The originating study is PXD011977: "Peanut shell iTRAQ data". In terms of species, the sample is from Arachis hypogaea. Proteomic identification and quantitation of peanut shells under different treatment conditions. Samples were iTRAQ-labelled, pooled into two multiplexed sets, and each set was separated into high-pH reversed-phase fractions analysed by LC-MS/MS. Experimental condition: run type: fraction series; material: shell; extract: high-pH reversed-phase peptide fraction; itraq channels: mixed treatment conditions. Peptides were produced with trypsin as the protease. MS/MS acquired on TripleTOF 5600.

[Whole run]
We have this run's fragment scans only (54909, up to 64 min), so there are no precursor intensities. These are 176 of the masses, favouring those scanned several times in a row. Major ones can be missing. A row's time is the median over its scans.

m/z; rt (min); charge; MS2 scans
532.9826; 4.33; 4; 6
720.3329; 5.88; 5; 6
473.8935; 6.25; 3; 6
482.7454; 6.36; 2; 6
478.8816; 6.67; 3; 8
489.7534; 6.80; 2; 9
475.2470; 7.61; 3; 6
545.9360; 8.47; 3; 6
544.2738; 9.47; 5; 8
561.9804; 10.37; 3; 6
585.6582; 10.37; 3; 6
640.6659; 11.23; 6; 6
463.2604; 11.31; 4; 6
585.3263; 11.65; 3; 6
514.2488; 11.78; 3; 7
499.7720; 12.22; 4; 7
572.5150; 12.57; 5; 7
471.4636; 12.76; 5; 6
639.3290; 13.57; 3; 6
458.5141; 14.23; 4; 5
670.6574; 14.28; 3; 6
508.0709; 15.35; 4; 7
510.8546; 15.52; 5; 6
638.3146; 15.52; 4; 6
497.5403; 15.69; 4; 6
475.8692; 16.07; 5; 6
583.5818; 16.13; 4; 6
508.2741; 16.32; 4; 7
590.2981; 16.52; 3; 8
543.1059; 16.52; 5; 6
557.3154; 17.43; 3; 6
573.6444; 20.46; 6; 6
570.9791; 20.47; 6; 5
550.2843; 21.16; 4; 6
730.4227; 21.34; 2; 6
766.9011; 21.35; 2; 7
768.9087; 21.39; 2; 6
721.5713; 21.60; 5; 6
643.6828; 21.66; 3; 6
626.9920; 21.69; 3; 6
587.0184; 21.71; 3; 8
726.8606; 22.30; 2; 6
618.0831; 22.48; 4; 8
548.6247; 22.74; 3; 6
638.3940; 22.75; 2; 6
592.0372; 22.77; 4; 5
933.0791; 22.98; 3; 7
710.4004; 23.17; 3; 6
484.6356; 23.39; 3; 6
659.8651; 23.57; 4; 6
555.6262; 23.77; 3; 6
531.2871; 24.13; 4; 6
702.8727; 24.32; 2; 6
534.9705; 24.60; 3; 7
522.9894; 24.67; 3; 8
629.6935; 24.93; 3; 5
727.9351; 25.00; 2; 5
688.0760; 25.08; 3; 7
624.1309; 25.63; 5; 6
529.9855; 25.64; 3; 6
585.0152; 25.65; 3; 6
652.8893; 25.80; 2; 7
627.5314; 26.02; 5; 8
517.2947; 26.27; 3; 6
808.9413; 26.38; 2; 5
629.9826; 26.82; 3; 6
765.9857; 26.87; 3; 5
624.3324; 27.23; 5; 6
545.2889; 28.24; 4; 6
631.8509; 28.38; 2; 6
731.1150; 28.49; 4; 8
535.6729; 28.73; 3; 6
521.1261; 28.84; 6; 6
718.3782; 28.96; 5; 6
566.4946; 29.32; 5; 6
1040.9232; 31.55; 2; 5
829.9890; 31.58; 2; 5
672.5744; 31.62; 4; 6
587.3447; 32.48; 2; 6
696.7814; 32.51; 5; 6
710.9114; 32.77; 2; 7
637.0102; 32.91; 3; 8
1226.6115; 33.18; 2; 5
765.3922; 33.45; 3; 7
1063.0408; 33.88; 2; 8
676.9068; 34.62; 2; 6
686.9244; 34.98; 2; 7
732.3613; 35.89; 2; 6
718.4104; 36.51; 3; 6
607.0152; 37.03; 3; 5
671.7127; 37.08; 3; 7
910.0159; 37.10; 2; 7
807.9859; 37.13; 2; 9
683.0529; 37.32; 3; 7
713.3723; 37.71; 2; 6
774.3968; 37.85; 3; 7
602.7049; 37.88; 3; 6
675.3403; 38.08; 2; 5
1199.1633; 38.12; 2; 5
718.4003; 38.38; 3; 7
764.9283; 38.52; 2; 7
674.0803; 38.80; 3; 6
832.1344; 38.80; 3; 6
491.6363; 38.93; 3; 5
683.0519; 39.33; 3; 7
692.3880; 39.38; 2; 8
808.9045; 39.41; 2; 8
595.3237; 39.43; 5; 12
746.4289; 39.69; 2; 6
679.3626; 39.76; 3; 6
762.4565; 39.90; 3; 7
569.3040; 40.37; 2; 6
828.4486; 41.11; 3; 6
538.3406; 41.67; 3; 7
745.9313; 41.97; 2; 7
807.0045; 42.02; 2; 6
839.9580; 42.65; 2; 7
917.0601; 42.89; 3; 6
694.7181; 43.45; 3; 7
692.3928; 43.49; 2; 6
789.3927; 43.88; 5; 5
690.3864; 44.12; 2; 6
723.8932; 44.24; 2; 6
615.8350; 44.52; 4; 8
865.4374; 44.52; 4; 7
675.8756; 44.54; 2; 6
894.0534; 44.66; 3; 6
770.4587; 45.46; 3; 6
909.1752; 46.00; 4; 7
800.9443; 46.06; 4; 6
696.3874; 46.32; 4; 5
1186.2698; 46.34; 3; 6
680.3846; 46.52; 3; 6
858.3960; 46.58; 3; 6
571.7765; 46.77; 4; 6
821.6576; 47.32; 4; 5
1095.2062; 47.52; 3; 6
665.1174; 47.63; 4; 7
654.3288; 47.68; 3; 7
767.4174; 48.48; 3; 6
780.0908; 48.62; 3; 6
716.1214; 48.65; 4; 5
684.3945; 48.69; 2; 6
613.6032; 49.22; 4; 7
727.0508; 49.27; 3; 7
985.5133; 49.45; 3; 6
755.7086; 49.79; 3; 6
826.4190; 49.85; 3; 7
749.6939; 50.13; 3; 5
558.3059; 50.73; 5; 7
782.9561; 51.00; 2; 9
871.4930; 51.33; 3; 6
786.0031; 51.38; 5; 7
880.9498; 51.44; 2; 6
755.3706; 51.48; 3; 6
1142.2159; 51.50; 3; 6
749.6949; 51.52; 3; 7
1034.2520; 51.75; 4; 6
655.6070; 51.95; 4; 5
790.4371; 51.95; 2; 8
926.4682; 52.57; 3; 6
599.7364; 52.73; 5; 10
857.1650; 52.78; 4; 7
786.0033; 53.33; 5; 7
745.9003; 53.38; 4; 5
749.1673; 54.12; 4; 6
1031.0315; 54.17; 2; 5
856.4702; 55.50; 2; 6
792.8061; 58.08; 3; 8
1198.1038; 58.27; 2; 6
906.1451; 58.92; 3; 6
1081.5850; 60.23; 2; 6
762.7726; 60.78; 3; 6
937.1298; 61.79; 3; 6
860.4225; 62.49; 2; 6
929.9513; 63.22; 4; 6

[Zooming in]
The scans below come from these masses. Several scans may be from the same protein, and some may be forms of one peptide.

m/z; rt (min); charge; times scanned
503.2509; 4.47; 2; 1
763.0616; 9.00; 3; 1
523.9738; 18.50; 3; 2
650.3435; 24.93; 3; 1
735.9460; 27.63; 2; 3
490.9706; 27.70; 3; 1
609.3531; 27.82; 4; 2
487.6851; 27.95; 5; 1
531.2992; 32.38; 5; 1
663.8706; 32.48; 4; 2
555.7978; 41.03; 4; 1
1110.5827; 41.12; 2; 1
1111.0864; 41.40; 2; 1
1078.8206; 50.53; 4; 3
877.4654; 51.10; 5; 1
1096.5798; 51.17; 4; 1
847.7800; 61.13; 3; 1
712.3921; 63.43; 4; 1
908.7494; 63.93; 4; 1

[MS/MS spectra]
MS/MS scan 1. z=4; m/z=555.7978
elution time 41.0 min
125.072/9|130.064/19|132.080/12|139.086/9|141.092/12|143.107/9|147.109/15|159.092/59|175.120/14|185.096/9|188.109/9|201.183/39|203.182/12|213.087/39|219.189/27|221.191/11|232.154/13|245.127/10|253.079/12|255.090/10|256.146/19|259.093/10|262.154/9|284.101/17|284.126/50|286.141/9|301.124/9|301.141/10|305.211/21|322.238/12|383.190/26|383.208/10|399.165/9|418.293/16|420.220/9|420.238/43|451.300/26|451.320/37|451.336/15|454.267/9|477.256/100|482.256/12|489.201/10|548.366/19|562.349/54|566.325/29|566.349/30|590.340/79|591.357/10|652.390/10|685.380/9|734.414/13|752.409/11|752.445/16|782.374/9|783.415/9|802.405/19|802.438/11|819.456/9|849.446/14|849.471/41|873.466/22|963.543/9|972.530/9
Rank 1: (+304.21)-DGLPDAVVWNPWDK(+304.21), probability 0.99
Peaks accounted for: 451.320 [y1], 566.349 [y2], 849.471 [y4], 482.256 [y5^2], 420.238 [b1], 477.256 [b2], 590.340 [b3], 802.438 [b5], 873.466 [b6], 972.530 [b7], 734.414 [y3-H2O], 562.349 [a3], 213.087 [int PD], 284.126 [int PDA], 286.141 [int DAV], 383.190 [int GLPD], 399.165 [int PWD], 159.092 [immonium W], 305.211 [cleaved tag]

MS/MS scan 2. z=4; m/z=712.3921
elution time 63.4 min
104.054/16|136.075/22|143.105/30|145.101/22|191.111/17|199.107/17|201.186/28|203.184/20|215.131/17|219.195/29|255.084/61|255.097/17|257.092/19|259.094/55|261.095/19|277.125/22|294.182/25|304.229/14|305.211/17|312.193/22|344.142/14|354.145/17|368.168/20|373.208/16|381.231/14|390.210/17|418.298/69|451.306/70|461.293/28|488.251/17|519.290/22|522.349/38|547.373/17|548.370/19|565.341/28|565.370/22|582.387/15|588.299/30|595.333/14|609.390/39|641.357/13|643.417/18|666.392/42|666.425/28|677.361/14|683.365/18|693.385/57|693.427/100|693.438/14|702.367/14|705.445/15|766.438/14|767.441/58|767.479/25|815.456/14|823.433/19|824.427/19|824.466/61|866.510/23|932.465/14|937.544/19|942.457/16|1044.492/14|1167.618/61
Rank 1: (+304.21)-LFQMIN(+0.98)DLPTIFEIVTGSAK(+304.21), probability 0.75
Peaks accounted for: 522.349 [y2], 609.390 [y3], 767.441 [y5], 866.510 [y6], 418.298 [b1], 565.370 [b2], 693.427 [b3], 824.466 [b4], 937.544 [b5], 1167.618 [b7], 294.182 [int LPT-H2O], 312.193 [int LPT], 104.054 [immonium M], 305.211 [cleaved tag]

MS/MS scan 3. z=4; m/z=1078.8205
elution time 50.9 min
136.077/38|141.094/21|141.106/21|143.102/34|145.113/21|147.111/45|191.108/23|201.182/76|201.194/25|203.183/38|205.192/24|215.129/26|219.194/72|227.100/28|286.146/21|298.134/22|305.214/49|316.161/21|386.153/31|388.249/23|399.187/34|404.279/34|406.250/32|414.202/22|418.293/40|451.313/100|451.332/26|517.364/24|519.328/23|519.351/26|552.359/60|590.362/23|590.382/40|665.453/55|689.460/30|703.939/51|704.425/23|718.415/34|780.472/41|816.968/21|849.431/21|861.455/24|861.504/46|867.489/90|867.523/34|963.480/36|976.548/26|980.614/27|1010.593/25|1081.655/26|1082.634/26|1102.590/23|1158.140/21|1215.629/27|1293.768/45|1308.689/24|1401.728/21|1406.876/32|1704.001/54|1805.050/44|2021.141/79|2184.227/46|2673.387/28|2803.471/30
Rank 1: (+304.21)-TIAVGDK(+304.21)LPEATFSYLDDAGEVQTTTISDLTK(+304.21), probability 0.99
Peaks accounted for: 451.313 [y1], 552.359 [y2], 665.453 [y3], 780.472 [y4], 867.523 [y5], 1081.655 [y7], 406.250 [b1], 519.351 [b2], 590.382 [b3], 689.460 [b4], 861.504 [b6], 1293.768 [b7], 1406.876 [b8], 703.939 [b8^2], 1704.001 [b11], 1805.050 [b12], 976.548 [b13^2], 1158.140 [b16^2], 1308.689 [b19^2], 2673.387 [b20], 1401.728 [b21^2], 2021.141 [b14-H2O], 2184.227 [b15-H2O], 399.187 [int PEAT], 704.425 [int VGDK(+304.21)], 136.077 [immonium Y]

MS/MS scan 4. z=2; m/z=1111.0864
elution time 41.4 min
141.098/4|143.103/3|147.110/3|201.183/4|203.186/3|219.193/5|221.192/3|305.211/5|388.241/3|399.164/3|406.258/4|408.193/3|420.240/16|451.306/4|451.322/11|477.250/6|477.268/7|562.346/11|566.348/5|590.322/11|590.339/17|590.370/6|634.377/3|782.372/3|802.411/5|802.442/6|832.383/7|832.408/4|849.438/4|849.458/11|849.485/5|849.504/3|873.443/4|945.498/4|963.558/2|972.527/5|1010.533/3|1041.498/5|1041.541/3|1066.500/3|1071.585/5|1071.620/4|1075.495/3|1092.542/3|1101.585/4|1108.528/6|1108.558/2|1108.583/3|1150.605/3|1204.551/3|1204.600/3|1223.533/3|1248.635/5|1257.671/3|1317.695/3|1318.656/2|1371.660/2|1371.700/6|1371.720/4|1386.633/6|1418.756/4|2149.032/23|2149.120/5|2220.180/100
Rank 1: (+304.21)-DGLPDAVVWNPWDK(+304.21) as its M+1 isotope, probability 0.99
Peaks accounted for: 451.322 [y1], 566.348 [y2], 849.485 [y4], 1418.756 [y9], 420.240 [b1], 477.268 [b2], 590.339 [b3], 802.411 [b5], 972.527 [b7], 1071.585 [b8], 1257.671 [b9], 1371.720 [b10], 945.498 [y5-H2O], 562.346 [a3], 1101.585 [precursor-H2O^2], 2220.180 [precursor], 399.164 [int PWD], 305.211 [cleaved tag]

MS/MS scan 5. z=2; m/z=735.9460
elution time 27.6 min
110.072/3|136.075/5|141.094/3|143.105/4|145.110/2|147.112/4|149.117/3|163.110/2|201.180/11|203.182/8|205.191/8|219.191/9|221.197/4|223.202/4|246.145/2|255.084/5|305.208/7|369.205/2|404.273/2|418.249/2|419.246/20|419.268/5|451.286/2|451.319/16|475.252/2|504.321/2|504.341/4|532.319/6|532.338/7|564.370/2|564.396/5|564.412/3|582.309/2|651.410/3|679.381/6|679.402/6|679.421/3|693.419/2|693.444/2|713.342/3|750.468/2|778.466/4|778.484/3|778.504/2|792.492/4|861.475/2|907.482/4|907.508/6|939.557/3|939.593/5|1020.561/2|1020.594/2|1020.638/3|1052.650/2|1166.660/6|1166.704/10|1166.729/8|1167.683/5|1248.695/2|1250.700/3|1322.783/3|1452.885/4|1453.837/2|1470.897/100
Rank 1: (+304.21)-NIFVELK(+304.21), probability 0.99
Peaks accounted for: 451.319 [y1], 564.396 [y2], 693.444 [y3], 939.593 [y5], 1052.650 [y6], 419.246 [b1], 532.338 [b2], 679.402 [b3], 778.484 [b4], 907.508 [b5], 1020.594 [b6], 504.341 [a2], 651.410 [a3], 1470.897 [precursor], 305.208 [cleaved tag]

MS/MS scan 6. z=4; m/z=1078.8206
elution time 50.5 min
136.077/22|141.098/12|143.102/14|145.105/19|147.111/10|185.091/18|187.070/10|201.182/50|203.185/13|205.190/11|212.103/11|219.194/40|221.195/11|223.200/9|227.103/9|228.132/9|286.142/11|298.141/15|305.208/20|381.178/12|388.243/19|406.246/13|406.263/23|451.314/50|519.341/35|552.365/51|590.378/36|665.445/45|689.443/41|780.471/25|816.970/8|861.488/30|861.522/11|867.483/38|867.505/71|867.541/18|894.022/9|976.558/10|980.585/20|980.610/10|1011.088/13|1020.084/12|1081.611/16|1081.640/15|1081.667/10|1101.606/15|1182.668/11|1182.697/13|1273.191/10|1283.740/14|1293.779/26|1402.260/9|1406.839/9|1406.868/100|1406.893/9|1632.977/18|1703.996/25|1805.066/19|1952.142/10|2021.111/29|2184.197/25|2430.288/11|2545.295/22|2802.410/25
Same precursor as scan 3 and at about the same time. The peaks in common include scan 3's b12, b13^2, y1, y2, y3, y4, y5 and y7.
Rank 1: (+304.21)-TIAVGDK(+304.21)LPEATFSYLDDAGEVQTTTISDLTK(+304.21), probability 0.99
Peaks accounted for: 451.314 [y1], 552.365 [y2], 665.445 [y3], 780.471 [y4], 867.505 [y5], 980.585 [y6], 1081.640 [y7], 1182.697 [y8], 1283.740 [y9], 406.263 [b1], 519.341 [b2], 590.378 [b3], 689.443 [b4], 861.488 [b6], 1293.779 [b7], 1406.893 [b8], 1632.977 [b10], 1703.996 [b11], 1805.066 [b12], 1952.142 [b13], 976.558 [b13^2], 1020.084 [b14^2], 1101.606 [b15^2], 1273.191 [b18^2], 894.022 [b12-H2O^2], 1011.088 [b14-H2O^2], 2184.197 [b15-H2O], 187.070 [int DA], 227.103 [int PE], 228.132 [int VQ], 298.141 [int PEA], 136.077 [immonium Y]

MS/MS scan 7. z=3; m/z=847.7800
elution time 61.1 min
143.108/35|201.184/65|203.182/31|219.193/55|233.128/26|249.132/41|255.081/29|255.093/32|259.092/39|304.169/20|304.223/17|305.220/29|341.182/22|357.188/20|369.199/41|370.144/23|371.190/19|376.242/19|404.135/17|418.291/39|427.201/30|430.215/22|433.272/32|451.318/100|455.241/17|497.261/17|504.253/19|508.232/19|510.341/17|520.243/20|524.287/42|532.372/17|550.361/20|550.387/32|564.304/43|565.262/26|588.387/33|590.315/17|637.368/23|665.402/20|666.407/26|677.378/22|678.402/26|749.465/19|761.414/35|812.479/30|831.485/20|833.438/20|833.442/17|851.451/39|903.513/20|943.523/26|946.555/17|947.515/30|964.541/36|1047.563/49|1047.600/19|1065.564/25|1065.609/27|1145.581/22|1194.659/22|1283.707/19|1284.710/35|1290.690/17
Rank 1: (+304.21)-QMLSSLTFAISDMFDVK(+304.21), probability 0.99
Peaks accounted for: 451.318 [y1], 550.387 [y2], 665.402 [y3], 812.479 [y4], 943.523 [y5], 1145.581 [y7], 433.272 [b1], 564.304 [b2], 851.451 [b5], 964.541 [b6], 1065.609 [b7], 1283.707 [b9], 532.372 [y2-H2O], 833.442 [b5-H2O], 947.515 [b6-NH3], 1047.563 [b7-H2O], 1194.659 [b8-H2O]

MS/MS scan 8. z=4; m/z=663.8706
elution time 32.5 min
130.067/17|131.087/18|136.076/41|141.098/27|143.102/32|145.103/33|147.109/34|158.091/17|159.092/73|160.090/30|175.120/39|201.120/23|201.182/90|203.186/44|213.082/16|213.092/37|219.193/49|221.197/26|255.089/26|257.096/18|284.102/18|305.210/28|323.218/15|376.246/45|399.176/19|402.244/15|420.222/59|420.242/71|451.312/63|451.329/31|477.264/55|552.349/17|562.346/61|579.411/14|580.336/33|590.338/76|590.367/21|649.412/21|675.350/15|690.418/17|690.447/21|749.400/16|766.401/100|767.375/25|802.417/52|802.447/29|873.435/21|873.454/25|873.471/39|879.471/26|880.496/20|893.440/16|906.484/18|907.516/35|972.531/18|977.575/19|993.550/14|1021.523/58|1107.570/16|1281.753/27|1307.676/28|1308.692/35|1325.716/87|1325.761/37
Against scan 1, the neutral mass is about 432.29 Da heavier. Shared peaks include scan 1's b1, b2, b3, b6, b7 and y1. Shifted by that mass: that scan's y4 to 1281.753 (y5 here).
Rank 1: (+304.21)-DGLPDAVVWNPWDK(+304.21)K(+304.21), probability 0.99
Peaks accounted for: 451.312 [y1], 1281.753 [y5], 420.242 [b1], 477.264 [b2], 590.338 [b3], 802.417 [b5], 873.454 [b6], 972.531 [b7], 562.346 [a3], 159.092 [immonium W], 305.210 [cleaved tag]

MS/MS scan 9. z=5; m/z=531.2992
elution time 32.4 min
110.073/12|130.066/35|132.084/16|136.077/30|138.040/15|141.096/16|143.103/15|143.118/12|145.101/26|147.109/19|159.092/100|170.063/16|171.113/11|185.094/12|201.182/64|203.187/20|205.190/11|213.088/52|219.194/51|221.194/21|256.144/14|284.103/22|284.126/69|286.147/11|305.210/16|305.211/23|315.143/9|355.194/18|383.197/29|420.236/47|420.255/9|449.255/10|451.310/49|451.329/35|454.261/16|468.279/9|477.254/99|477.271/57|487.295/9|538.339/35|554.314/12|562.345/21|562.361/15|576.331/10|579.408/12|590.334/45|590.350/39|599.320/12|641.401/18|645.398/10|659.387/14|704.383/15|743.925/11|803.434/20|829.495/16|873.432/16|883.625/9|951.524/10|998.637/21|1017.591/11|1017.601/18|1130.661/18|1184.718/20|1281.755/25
The same neutral mass as scan 8, at another charge and at about the same time. Recurring here: scan 8's b1, b2, b3, y1 and y5.
Rank 1: (+304.21)-DGLPDAVVWNPWDK(+304.21)K(+304.21), probability 0.99
Peaks accounted for: 451.310 [y1], 883.625 [y2], 998.637 [y3], 1184.718 [y4], 1281.755 [y5], 641.401 [y5^2], 420.236 [b1], 477.254 [b2], 590.350 [b3], 449.255 [a2], 562.345 [a3], 159.092 [immonium W], 305.210 [cleaved tag]

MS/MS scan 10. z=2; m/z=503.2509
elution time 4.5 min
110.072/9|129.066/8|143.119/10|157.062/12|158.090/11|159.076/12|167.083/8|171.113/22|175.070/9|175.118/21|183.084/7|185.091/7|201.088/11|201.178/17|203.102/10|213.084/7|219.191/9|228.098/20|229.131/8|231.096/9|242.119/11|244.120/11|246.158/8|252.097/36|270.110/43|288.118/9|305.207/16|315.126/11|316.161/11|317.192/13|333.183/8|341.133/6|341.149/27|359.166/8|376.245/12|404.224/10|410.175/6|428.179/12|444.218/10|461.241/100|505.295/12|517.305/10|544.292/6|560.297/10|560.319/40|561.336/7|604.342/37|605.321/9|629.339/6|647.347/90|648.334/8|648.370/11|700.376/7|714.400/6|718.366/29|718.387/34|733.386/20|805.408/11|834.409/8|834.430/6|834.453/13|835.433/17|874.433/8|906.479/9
Rank 1: (+42.01)-ASSASVGASAR, probability 0.90
Peaks accounted for: 175.118 [y1], 246.158 [y2], 333.183 [y3], 404.224 [y4], 461.241 [y5], 560.319 [y6], 647.347 [y7], 718.387 [y8], 805.408 [y9], 201.088 [b2], 288.118 [b3], 158.090 [y1-NH3], 229.131 [y2-NH3], 316.161 [y3-NH3], 444.218 [y5-NH3], 629.339 [y7-H2O], 700.376 [y8-H2O], 874.433 [y10-H2O], 270.110 [b3-H2O], 341.149 [b4-H2O], 428.179 [b5-H2O], 129.066 [int GA], 157.062 [int SS-H2O], 159.076 [int SA], 175.070 [int SS]

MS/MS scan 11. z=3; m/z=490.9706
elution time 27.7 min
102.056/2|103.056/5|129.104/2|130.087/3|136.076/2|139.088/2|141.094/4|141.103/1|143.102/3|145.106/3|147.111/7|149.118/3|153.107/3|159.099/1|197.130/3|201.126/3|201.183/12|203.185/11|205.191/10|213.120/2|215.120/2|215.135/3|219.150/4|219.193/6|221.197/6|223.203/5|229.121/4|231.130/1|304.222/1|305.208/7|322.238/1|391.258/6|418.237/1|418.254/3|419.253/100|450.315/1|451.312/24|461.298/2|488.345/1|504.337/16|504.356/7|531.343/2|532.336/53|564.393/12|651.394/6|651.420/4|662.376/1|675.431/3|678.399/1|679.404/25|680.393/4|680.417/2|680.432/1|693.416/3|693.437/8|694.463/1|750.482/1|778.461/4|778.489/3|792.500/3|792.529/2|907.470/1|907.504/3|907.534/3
The same neutral mass as scan 5, at another charge and at about the same time. Recurring here: scan 5's b1, b2, b3, b4, y1, y2 and y3.
Rank 1: (+304.21)-NIFVELK(+304.21), probability 0.99
Peaks accounted for: 451.312 [y1], 564.393 [y2], 693.437 [y3], 792.500 [y4], 419.253 [b1], 532.336 [b2], 679.404 [b3], 778.489 [b4], 907.534 [b5], 675.431 [y3-H2O], 461.298 [y5-H2O^2], 662.376 [b3-NH3], 391.258 [a1], 504.337 [a2], 651.420 [a3], 305.208 [cleaved tag]

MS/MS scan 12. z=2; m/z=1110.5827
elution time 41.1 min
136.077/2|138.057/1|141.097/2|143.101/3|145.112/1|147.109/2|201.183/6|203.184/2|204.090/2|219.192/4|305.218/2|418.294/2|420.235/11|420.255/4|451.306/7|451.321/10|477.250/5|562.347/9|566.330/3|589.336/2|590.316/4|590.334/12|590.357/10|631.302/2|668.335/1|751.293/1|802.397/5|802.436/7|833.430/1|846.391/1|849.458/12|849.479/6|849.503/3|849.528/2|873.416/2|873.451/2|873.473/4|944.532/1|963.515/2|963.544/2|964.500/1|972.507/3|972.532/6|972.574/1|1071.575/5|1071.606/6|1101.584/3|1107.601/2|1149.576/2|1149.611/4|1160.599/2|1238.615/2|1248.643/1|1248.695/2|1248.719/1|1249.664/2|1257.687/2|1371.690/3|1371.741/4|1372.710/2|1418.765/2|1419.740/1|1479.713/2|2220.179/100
Same neutral mass as scan 1, in a different charge state and at about the same time. Shared peaks include that scan's b1, b5, b6, b7, y1 and y4.
Rank 1: (+304.21)-DGLPDAVVWNPWDK(+304.21), probability 0.99
Peaks accounted for: 451.321 [y1], 849.479 [y4], 963.515 [y5], 1149.611 [y6], 1248.695 [y7], 1418.765 [y9], 420.235 [b1], 590.357 [b3], 802.436 [b5], 873.451 [b6], 972.532 [b7], 1071.606 [b8], 1257.687 [b9], 1371.741 [b10], 562.347 [a3], 1101.584 [precursor-H2O^2]

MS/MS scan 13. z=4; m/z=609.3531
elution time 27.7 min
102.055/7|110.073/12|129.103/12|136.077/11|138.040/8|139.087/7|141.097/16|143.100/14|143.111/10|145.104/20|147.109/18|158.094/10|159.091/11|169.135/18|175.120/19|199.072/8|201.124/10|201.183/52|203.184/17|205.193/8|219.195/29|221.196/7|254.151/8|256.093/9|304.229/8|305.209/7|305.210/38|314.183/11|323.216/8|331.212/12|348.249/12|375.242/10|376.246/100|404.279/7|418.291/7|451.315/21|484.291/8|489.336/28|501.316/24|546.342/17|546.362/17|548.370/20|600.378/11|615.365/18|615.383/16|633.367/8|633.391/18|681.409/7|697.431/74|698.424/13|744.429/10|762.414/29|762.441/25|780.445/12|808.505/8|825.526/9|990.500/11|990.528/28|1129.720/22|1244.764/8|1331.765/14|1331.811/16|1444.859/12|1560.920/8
Rank 1: (+304.21)-AIGSELDLSDK(+304.21)PVGLGVR, probability 0.99
Peaks accounted for: 175.120 [y1], 331.212 [y3], 501.316 [y5], 600.378 [y6], 697.431 [y7], 1129.720 [y8], 1244.764 [y9], 1331.811 [y10], 1444.859 [y11], 780.445 [y12^2], 376.246 [b1], 489.336 [b2], 546.362 [b3], 633.391 [b4], 762.441 [b5], 990.528 [b7], 158.094 [y1-NH3], 314.183 [y3-NH3], 484.291 [y5-NH3], 615.383 [b4-H2O], 744.429 [b5-H2O], 348.249 [a1], 201.124 [int LS], 254.151 [int PVG], 102.055 [immonium E]

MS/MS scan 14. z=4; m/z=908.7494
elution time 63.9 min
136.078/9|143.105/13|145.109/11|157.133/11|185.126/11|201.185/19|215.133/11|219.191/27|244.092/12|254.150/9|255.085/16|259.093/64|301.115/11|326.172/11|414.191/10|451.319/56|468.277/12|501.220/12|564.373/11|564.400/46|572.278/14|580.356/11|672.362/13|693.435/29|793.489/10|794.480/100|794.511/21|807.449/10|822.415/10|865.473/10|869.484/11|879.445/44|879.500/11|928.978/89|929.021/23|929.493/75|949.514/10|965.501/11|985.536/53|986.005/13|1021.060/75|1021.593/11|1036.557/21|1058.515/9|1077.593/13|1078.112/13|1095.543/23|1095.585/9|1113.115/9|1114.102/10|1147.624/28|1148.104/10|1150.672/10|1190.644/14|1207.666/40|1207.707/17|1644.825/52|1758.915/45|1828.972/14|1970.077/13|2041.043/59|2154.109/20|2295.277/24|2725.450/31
Rank 1: (+304.21)-YGFTAVDRPEGFLVLAIASLGNEITELK(+304.21), probability 0.99
Peaks accounted for: 451.319 [y1], 564.400 [y2], 693.435 [y3], 794.480 [y4], 1150.672 [y7], 1207.666 [y8], 468.277 [b1], 672.362 [b3], 1644.825 [b12], 879.445 [b13^2], 928.978 [b14^2], 1970.077 [b15], 985.536 [b15^2], 1021.060 [b16^2], 1077.593 [b17^2], 1113.115 [b18^2], 2725.450 [b23], 1190.644 [y8-NH3], 2295.277 [b19-NH3], 1147.624 [b19-H2O^2], 1148.104 [b19-NH3^2], 157.133 [int LA-CO], 185.126 [int LA], 244.092 [int NE], 301.115 [int GNE], 136.078 [immonium Y]

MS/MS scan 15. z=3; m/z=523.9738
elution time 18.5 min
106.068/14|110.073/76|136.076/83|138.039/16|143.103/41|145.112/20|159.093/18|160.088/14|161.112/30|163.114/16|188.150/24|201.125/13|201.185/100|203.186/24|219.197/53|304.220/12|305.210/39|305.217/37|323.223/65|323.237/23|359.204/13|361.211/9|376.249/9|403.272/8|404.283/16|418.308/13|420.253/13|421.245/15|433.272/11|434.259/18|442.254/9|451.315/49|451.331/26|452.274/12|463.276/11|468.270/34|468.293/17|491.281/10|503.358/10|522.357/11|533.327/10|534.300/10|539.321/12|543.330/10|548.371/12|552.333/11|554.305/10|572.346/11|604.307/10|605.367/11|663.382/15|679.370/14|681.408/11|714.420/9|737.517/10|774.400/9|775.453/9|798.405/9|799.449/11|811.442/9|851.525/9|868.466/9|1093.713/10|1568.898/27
Rank 1: (+304.21)-ALDSVIDTK(+304.21), probability 0.45
Peaks accounted for: 451.315 [y1], 376.249 [b1], 305.210 [cleaved tag]

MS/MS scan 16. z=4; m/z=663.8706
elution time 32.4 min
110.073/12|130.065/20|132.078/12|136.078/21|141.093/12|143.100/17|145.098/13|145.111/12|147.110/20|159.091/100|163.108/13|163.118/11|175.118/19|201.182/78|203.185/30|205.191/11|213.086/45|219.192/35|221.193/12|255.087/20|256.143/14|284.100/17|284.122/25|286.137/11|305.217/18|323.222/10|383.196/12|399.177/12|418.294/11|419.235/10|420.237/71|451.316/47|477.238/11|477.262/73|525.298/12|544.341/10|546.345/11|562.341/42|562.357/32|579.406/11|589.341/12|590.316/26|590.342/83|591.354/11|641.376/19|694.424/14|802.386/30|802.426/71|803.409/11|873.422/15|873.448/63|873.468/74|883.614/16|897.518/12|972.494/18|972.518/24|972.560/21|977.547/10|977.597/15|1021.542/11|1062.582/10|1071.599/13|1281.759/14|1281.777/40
Same precursor as scan 8 and at about the same time. The peaks in common include scan 8's b1, b2, b3, b5, b6, b7, y1 and y5.
Rank 1: (+304.21)-DGLPDAVVWNPWDK(+304.21)K(+304.21), probability 0.99
Peaks accounted for: 451.316 [y1], 883.614 [y2], 1281.777 [y5], 420.237 [b1], 477.262 [b2], 590.342 [b3], 802.426 [b5], 873.468 [b6], 972.518 [b7], 1071.599 [b8], 562.357 [a3], 213.086 [int PD], 284.122 [int PDA], 286.137 [int DAV], 159.091 [immonium W]

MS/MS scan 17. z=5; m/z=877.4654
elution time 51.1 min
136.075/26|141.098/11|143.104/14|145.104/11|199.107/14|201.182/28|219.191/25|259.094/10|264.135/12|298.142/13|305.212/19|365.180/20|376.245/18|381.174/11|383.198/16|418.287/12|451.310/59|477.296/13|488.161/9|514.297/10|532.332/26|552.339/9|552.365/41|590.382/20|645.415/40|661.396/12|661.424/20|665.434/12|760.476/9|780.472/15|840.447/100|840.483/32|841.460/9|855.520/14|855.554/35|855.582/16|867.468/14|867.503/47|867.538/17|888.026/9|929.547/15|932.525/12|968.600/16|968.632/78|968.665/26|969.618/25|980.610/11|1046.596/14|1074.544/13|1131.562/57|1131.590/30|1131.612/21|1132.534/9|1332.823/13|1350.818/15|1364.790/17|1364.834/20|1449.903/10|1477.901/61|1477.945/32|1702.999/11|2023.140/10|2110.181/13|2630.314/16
Against scan 6, this peptide measures about 71.04 Da heavier. Recurring here: scan 6's y1, y2, y3, y4 and y5. Shifted by that mass: scan 6's b1 to 477.296 (b2 here), b2 to 590.382 (b3 here), b3 to 661.424 (b4 here), b4 to 760.476 (b5 here), b6 to 932.525 (b7 here).
Rank 1: (+304.21)-ATIAVGDK(+304.21)LPEATFSYLDDAGEVQTTTISDLTK(+304.21), probability 0.99
Peaks accounted for: 451.310 [y1], 552.365 [y2], 665.434 [y3], 780.472 [y4], 867.503 [y5], 980.610 [y6], 376.245 [b1], 477.296 [b2], 590.382 [b3], 661.424 [b4], 760.476 [b5], 932.525 [b7], 1364.834 [b8], 1477.901 [b9], 888.026 [b12^2], 2023.140 [b14], 2110.181 [b15], 840.447 [y13-NH3^2], 929.547 [b13-H2O^2], 1046.596 [b15-H2O^2], 136.075 [immonium Y], 305.212 [cleaved tag]

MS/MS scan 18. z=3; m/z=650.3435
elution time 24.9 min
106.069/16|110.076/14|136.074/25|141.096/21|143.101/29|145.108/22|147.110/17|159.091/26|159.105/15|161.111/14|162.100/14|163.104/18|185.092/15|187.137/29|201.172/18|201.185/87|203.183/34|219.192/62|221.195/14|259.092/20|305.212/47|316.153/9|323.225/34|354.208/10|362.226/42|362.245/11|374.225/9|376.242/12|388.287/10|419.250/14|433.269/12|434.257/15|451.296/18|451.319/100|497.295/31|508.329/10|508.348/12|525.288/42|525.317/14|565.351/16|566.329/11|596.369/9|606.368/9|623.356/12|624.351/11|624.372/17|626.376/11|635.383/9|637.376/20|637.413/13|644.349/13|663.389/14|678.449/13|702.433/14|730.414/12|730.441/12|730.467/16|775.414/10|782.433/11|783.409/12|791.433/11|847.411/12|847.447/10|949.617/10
Rank 1: unidentified

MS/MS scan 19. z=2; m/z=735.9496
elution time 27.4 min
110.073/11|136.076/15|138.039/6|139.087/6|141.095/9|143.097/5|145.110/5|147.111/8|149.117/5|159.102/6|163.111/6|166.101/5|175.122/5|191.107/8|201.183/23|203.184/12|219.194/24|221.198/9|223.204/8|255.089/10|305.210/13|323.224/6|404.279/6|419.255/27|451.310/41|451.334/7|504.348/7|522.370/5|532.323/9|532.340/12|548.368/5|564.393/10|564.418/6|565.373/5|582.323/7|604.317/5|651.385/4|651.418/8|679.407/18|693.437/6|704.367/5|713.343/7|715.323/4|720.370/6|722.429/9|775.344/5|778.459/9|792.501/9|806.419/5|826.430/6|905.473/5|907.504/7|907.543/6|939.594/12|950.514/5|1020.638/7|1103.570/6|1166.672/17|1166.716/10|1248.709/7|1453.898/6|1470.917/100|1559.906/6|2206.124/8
Same neutral mass as scan 11, in a different charge state and at about the same time. Recurring here: that scan's b1, b2, b3, y1, y2, y3 and y4.
Rank 1: (+304.21)-NIFVELK(+304.21), probability 0.99
Peaks accounted for: 451.310 [y1], 564.393 [y2], 693.437 [y3], 792.501 [y4], 939.594 [y5], 419.255 [b1], 532.340 [b2], 679.407 [b3], 778.459 [b4], 907.504 [b5], 504.348 [a2], 651.418 [a3], 305.210 [cleaved tag]

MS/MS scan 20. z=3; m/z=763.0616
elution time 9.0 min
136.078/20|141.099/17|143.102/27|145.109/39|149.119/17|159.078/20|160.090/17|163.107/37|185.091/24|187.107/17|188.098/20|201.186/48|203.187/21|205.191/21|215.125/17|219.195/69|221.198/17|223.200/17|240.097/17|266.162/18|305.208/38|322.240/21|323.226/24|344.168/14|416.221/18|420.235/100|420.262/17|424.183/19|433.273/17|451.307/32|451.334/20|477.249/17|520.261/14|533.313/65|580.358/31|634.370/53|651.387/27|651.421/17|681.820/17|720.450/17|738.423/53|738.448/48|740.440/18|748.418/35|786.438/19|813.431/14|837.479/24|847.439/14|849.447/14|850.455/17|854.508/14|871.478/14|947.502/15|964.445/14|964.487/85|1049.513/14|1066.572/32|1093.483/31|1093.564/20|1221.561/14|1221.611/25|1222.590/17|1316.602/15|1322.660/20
Rank 1: (+304.21)-DITNTDEQTGAVSAEK(+304.21), probability 0.99
Peaks accounted for: 580.358 [y2], 651.387 [y3], 738.423 [y4], 420.235 [b1], 634.370 [b3], 748.418 [b4], 849.447 [b5], 964.487 [b6], 1221.611 [b8], 1322.660 [b9]

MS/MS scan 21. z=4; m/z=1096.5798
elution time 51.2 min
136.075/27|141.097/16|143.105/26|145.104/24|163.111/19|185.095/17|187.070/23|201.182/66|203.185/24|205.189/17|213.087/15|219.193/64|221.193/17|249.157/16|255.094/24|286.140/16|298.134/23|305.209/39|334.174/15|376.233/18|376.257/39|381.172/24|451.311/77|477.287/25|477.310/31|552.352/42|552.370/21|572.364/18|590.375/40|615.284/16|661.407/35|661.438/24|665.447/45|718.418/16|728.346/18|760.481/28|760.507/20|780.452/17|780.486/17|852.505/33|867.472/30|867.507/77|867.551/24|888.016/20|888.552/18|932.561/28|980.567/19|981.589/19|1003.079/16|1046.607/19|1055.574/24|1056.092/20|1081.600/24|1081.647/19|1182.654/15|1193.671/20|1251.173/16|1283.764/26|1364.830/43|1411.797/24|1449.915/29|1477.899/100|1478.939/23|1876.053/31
The same neutral mass as scan 17, at another charge and at about the same time. Shared peaks include that scan's b8, b9, b12^2, y1, y2, y3, y4 and y5.
Rank 1: (+304.21)-ATIAVGDK(+304.21)LPEATFSYLDDAGEVQTTTISDLTK(+304.21), probability 0.99
Peaks accounted for: 451.311 [y1], 552.370 [y2], 665.447 [y3], 780.486 [y4], 867.507 [y5], 1081.647 [y7], 1411.797 [y10], 376.257 [b1], 477.287 [b2], 590.375 [b3], 661.407 [b4], 760.481 [b5], 1364.830 [b8], 1477.899 [b9], 852.505 [b11^2], 888.016 [b12^2], 1876.053 [b13], 1193.671 [b17^2], 1251.173 [b18^2], 572.364 [b3-H2O], 1003.079 [b14-H2O^2], 1046.607 [b15-H2O^2], 1449.915 [a9], 187.070 [int DA], 286.140 [int GEV], 136.075 [immonium Y], 305.209 [cleaved tag]

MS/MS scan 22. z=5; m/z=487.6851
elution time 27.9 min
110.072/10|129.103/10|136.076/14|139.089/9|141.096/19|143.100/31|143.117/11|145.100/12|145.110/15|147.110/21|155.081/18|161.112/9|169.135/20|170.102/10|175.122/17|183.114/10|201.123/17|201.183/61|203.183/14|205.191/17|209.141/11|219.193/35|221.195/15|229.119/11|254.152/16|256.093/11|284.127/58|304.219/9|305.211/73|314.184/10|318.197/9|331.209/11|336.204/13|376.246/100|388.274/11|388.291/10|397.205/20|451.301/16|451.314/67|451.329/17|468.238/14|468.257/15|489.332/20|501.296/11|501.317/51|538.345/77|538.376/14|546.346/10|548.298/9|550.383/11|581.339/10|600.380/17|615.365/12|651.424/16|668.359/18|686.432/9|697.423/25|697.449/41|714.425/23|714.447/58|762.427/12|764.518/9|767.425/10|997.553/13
Same neutral mass as scan 13, at another charge and at about the same time. Shared peaks include scan 13's b1, b2, b5, y1, y3, y5, y6 and y7.
Rank 1: (+304.21)-AIGSELDLSDK(+304.21)PVGLGVR, probability 0.99
Peaks accounted for: 175.122 [y1], 331.209 [y3], 501.317 [y5], 600.380 [y6], 697.423 [y7], 376.246 [b1], 489.332 [b2], 546.346 [b3], 762.427 [b5], 314.184 [y3-NH3], 714.425 [y11-NH3^2], 615.365 [b4-H2O], 305.211 [cleaved tag]

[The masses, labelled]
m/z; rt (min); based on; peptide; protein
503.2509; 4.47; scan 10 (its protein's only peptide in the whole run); (+42.01)-ASSASVGASAR; UDP-glucuronate decarboxylase (A0A445E4X9) (rests on one peptide)
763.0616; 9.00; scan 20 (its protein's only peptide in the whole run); (+304.21)-DITNTDEQTGAVSAEK(+304.21); AAA+ ATPase domain-containing protein (A0A445E8G5) (rests on one peptide)
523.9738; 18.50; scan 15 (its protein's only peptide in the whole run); (+304.21)-ALDSVIDTK(+304.21) (only a guess); PB1 domain-containing protein (A0A445BNT7), if the peptide is right (rests on one peptide)
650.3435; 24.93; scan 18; unlabelled; -
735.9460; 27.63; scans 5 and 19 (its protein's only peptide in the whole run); (+304.21)-NIFVELK(+304.21); ATP synthase 24 kDa subunit, mitochondrial (A0A444ZXJ8) (rests on one peptide)
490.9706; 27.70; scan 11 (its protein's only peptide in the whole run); (+304.21)-NIFVELK(+304.21); ATP synthase 24 kDa subunit, mitochondrial (A0A444ZXJ8) (rests on one peptide)
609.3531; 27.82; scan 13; (+304.21)-AIGSELDLSDK(+304.21)PVGLGVR; Glutaredoxin-dependent peroxiredoxin (A0A444Y8S7)
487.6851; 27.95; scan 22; (+304.21)-AIGSELDLSDK(+304.21)PVGLGVR; Glutaredoxin-dependent peroxiredoxin (A0A444Y8S7)
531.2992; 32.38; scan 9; (+304.21)-DGLPDAVVWNPWDK(+304.21)K(+304.21); glucose-6-phosphate 1-epimerase (A0A444ZI52)
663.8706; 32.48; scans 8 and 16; (+304.21)-DGLPDAVVWNPWDK(+304.21)K(+304.21); glucose-6-phosphate 1-epimerase (A0A444ZI52)
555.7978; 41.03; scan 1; (+304.21)-DGLPDAVVWNPWDK(+304.21); glucose-6-phosphate 1-epimerase (A0A444ZI52)
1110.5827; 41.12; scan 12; (+304.21)-DGLPDAVVWNPWDK(+304.21); glucose-6-phosphate 1-epimerase (A0A444ZI52)
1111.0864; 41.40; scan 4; (+304.21)-DGLPDAVVWNPWDK(+304.21) as its M+1 isotope; glucose-6-phosphate 1-epimerase (A0A444ZI52)
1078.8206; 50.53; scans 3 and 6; (+304.21)-TIAVGDK(+304.21)LPEATFSYLDDAGEVQTTTISDLTK(+304.21); Glutaredoxin-dependent peroxiredoxin (A0A444Y8S7)
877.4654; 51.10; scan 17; (+304.21)-ATIAVGDK(+304.21)LPEATFSYLDDAGEVQTTTISDLTK(+304.21); Glutaredoxin-dependent peroxiredoxin (A0A444Y8S7)
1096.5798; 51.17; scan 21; (+304.21)-ATIAVGDK(+304.21)LPEATFSYLDDAGEVQTTTISDLTK(+304.21); Glutaredoxin-dependent peroxiredoxin (A0A444Y8S7)
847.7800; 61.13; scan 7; (+304.21)-QMLSSLTFAISDMFDVK(+304.21); Amidase domain-containing protein (A0A445DMS6)
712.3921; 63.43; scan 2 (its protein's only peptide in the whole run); (+304.21)-LFQMIN(+0.98)DLPTIFEIVTGSAK(+304.21) (uncertain); PHD finger protein ALFIN-LIKE (A0A445AYD9), if the peptide is right (rests on one peptide)
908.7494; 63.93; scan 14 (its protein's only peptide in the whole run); (+304.21)-YGFTAVDRPEGFLVLAIASLGNEITELK(+304.21); Poly [ADP-ribose] polymerase (A0A445AAI3) (rests on one peptide)

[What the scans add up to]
- Scans 1, 4, 8, 9, 12 and 16: 2 peptides of glucose-6-phosphate 1-epimerase (Ahy_B04g070652, A0A444ZI52). These scans cover residues 275-289 of its 351 residues.
- Scans 3, 6, 13, 17, 21 and 22: 3 peptides of Glutaredoxin-dependent peroxiredoxin (Ahy_B08g094400, A0A444Y8S7). These scans cover residues 69-101 and 178-195 of its 231 residues.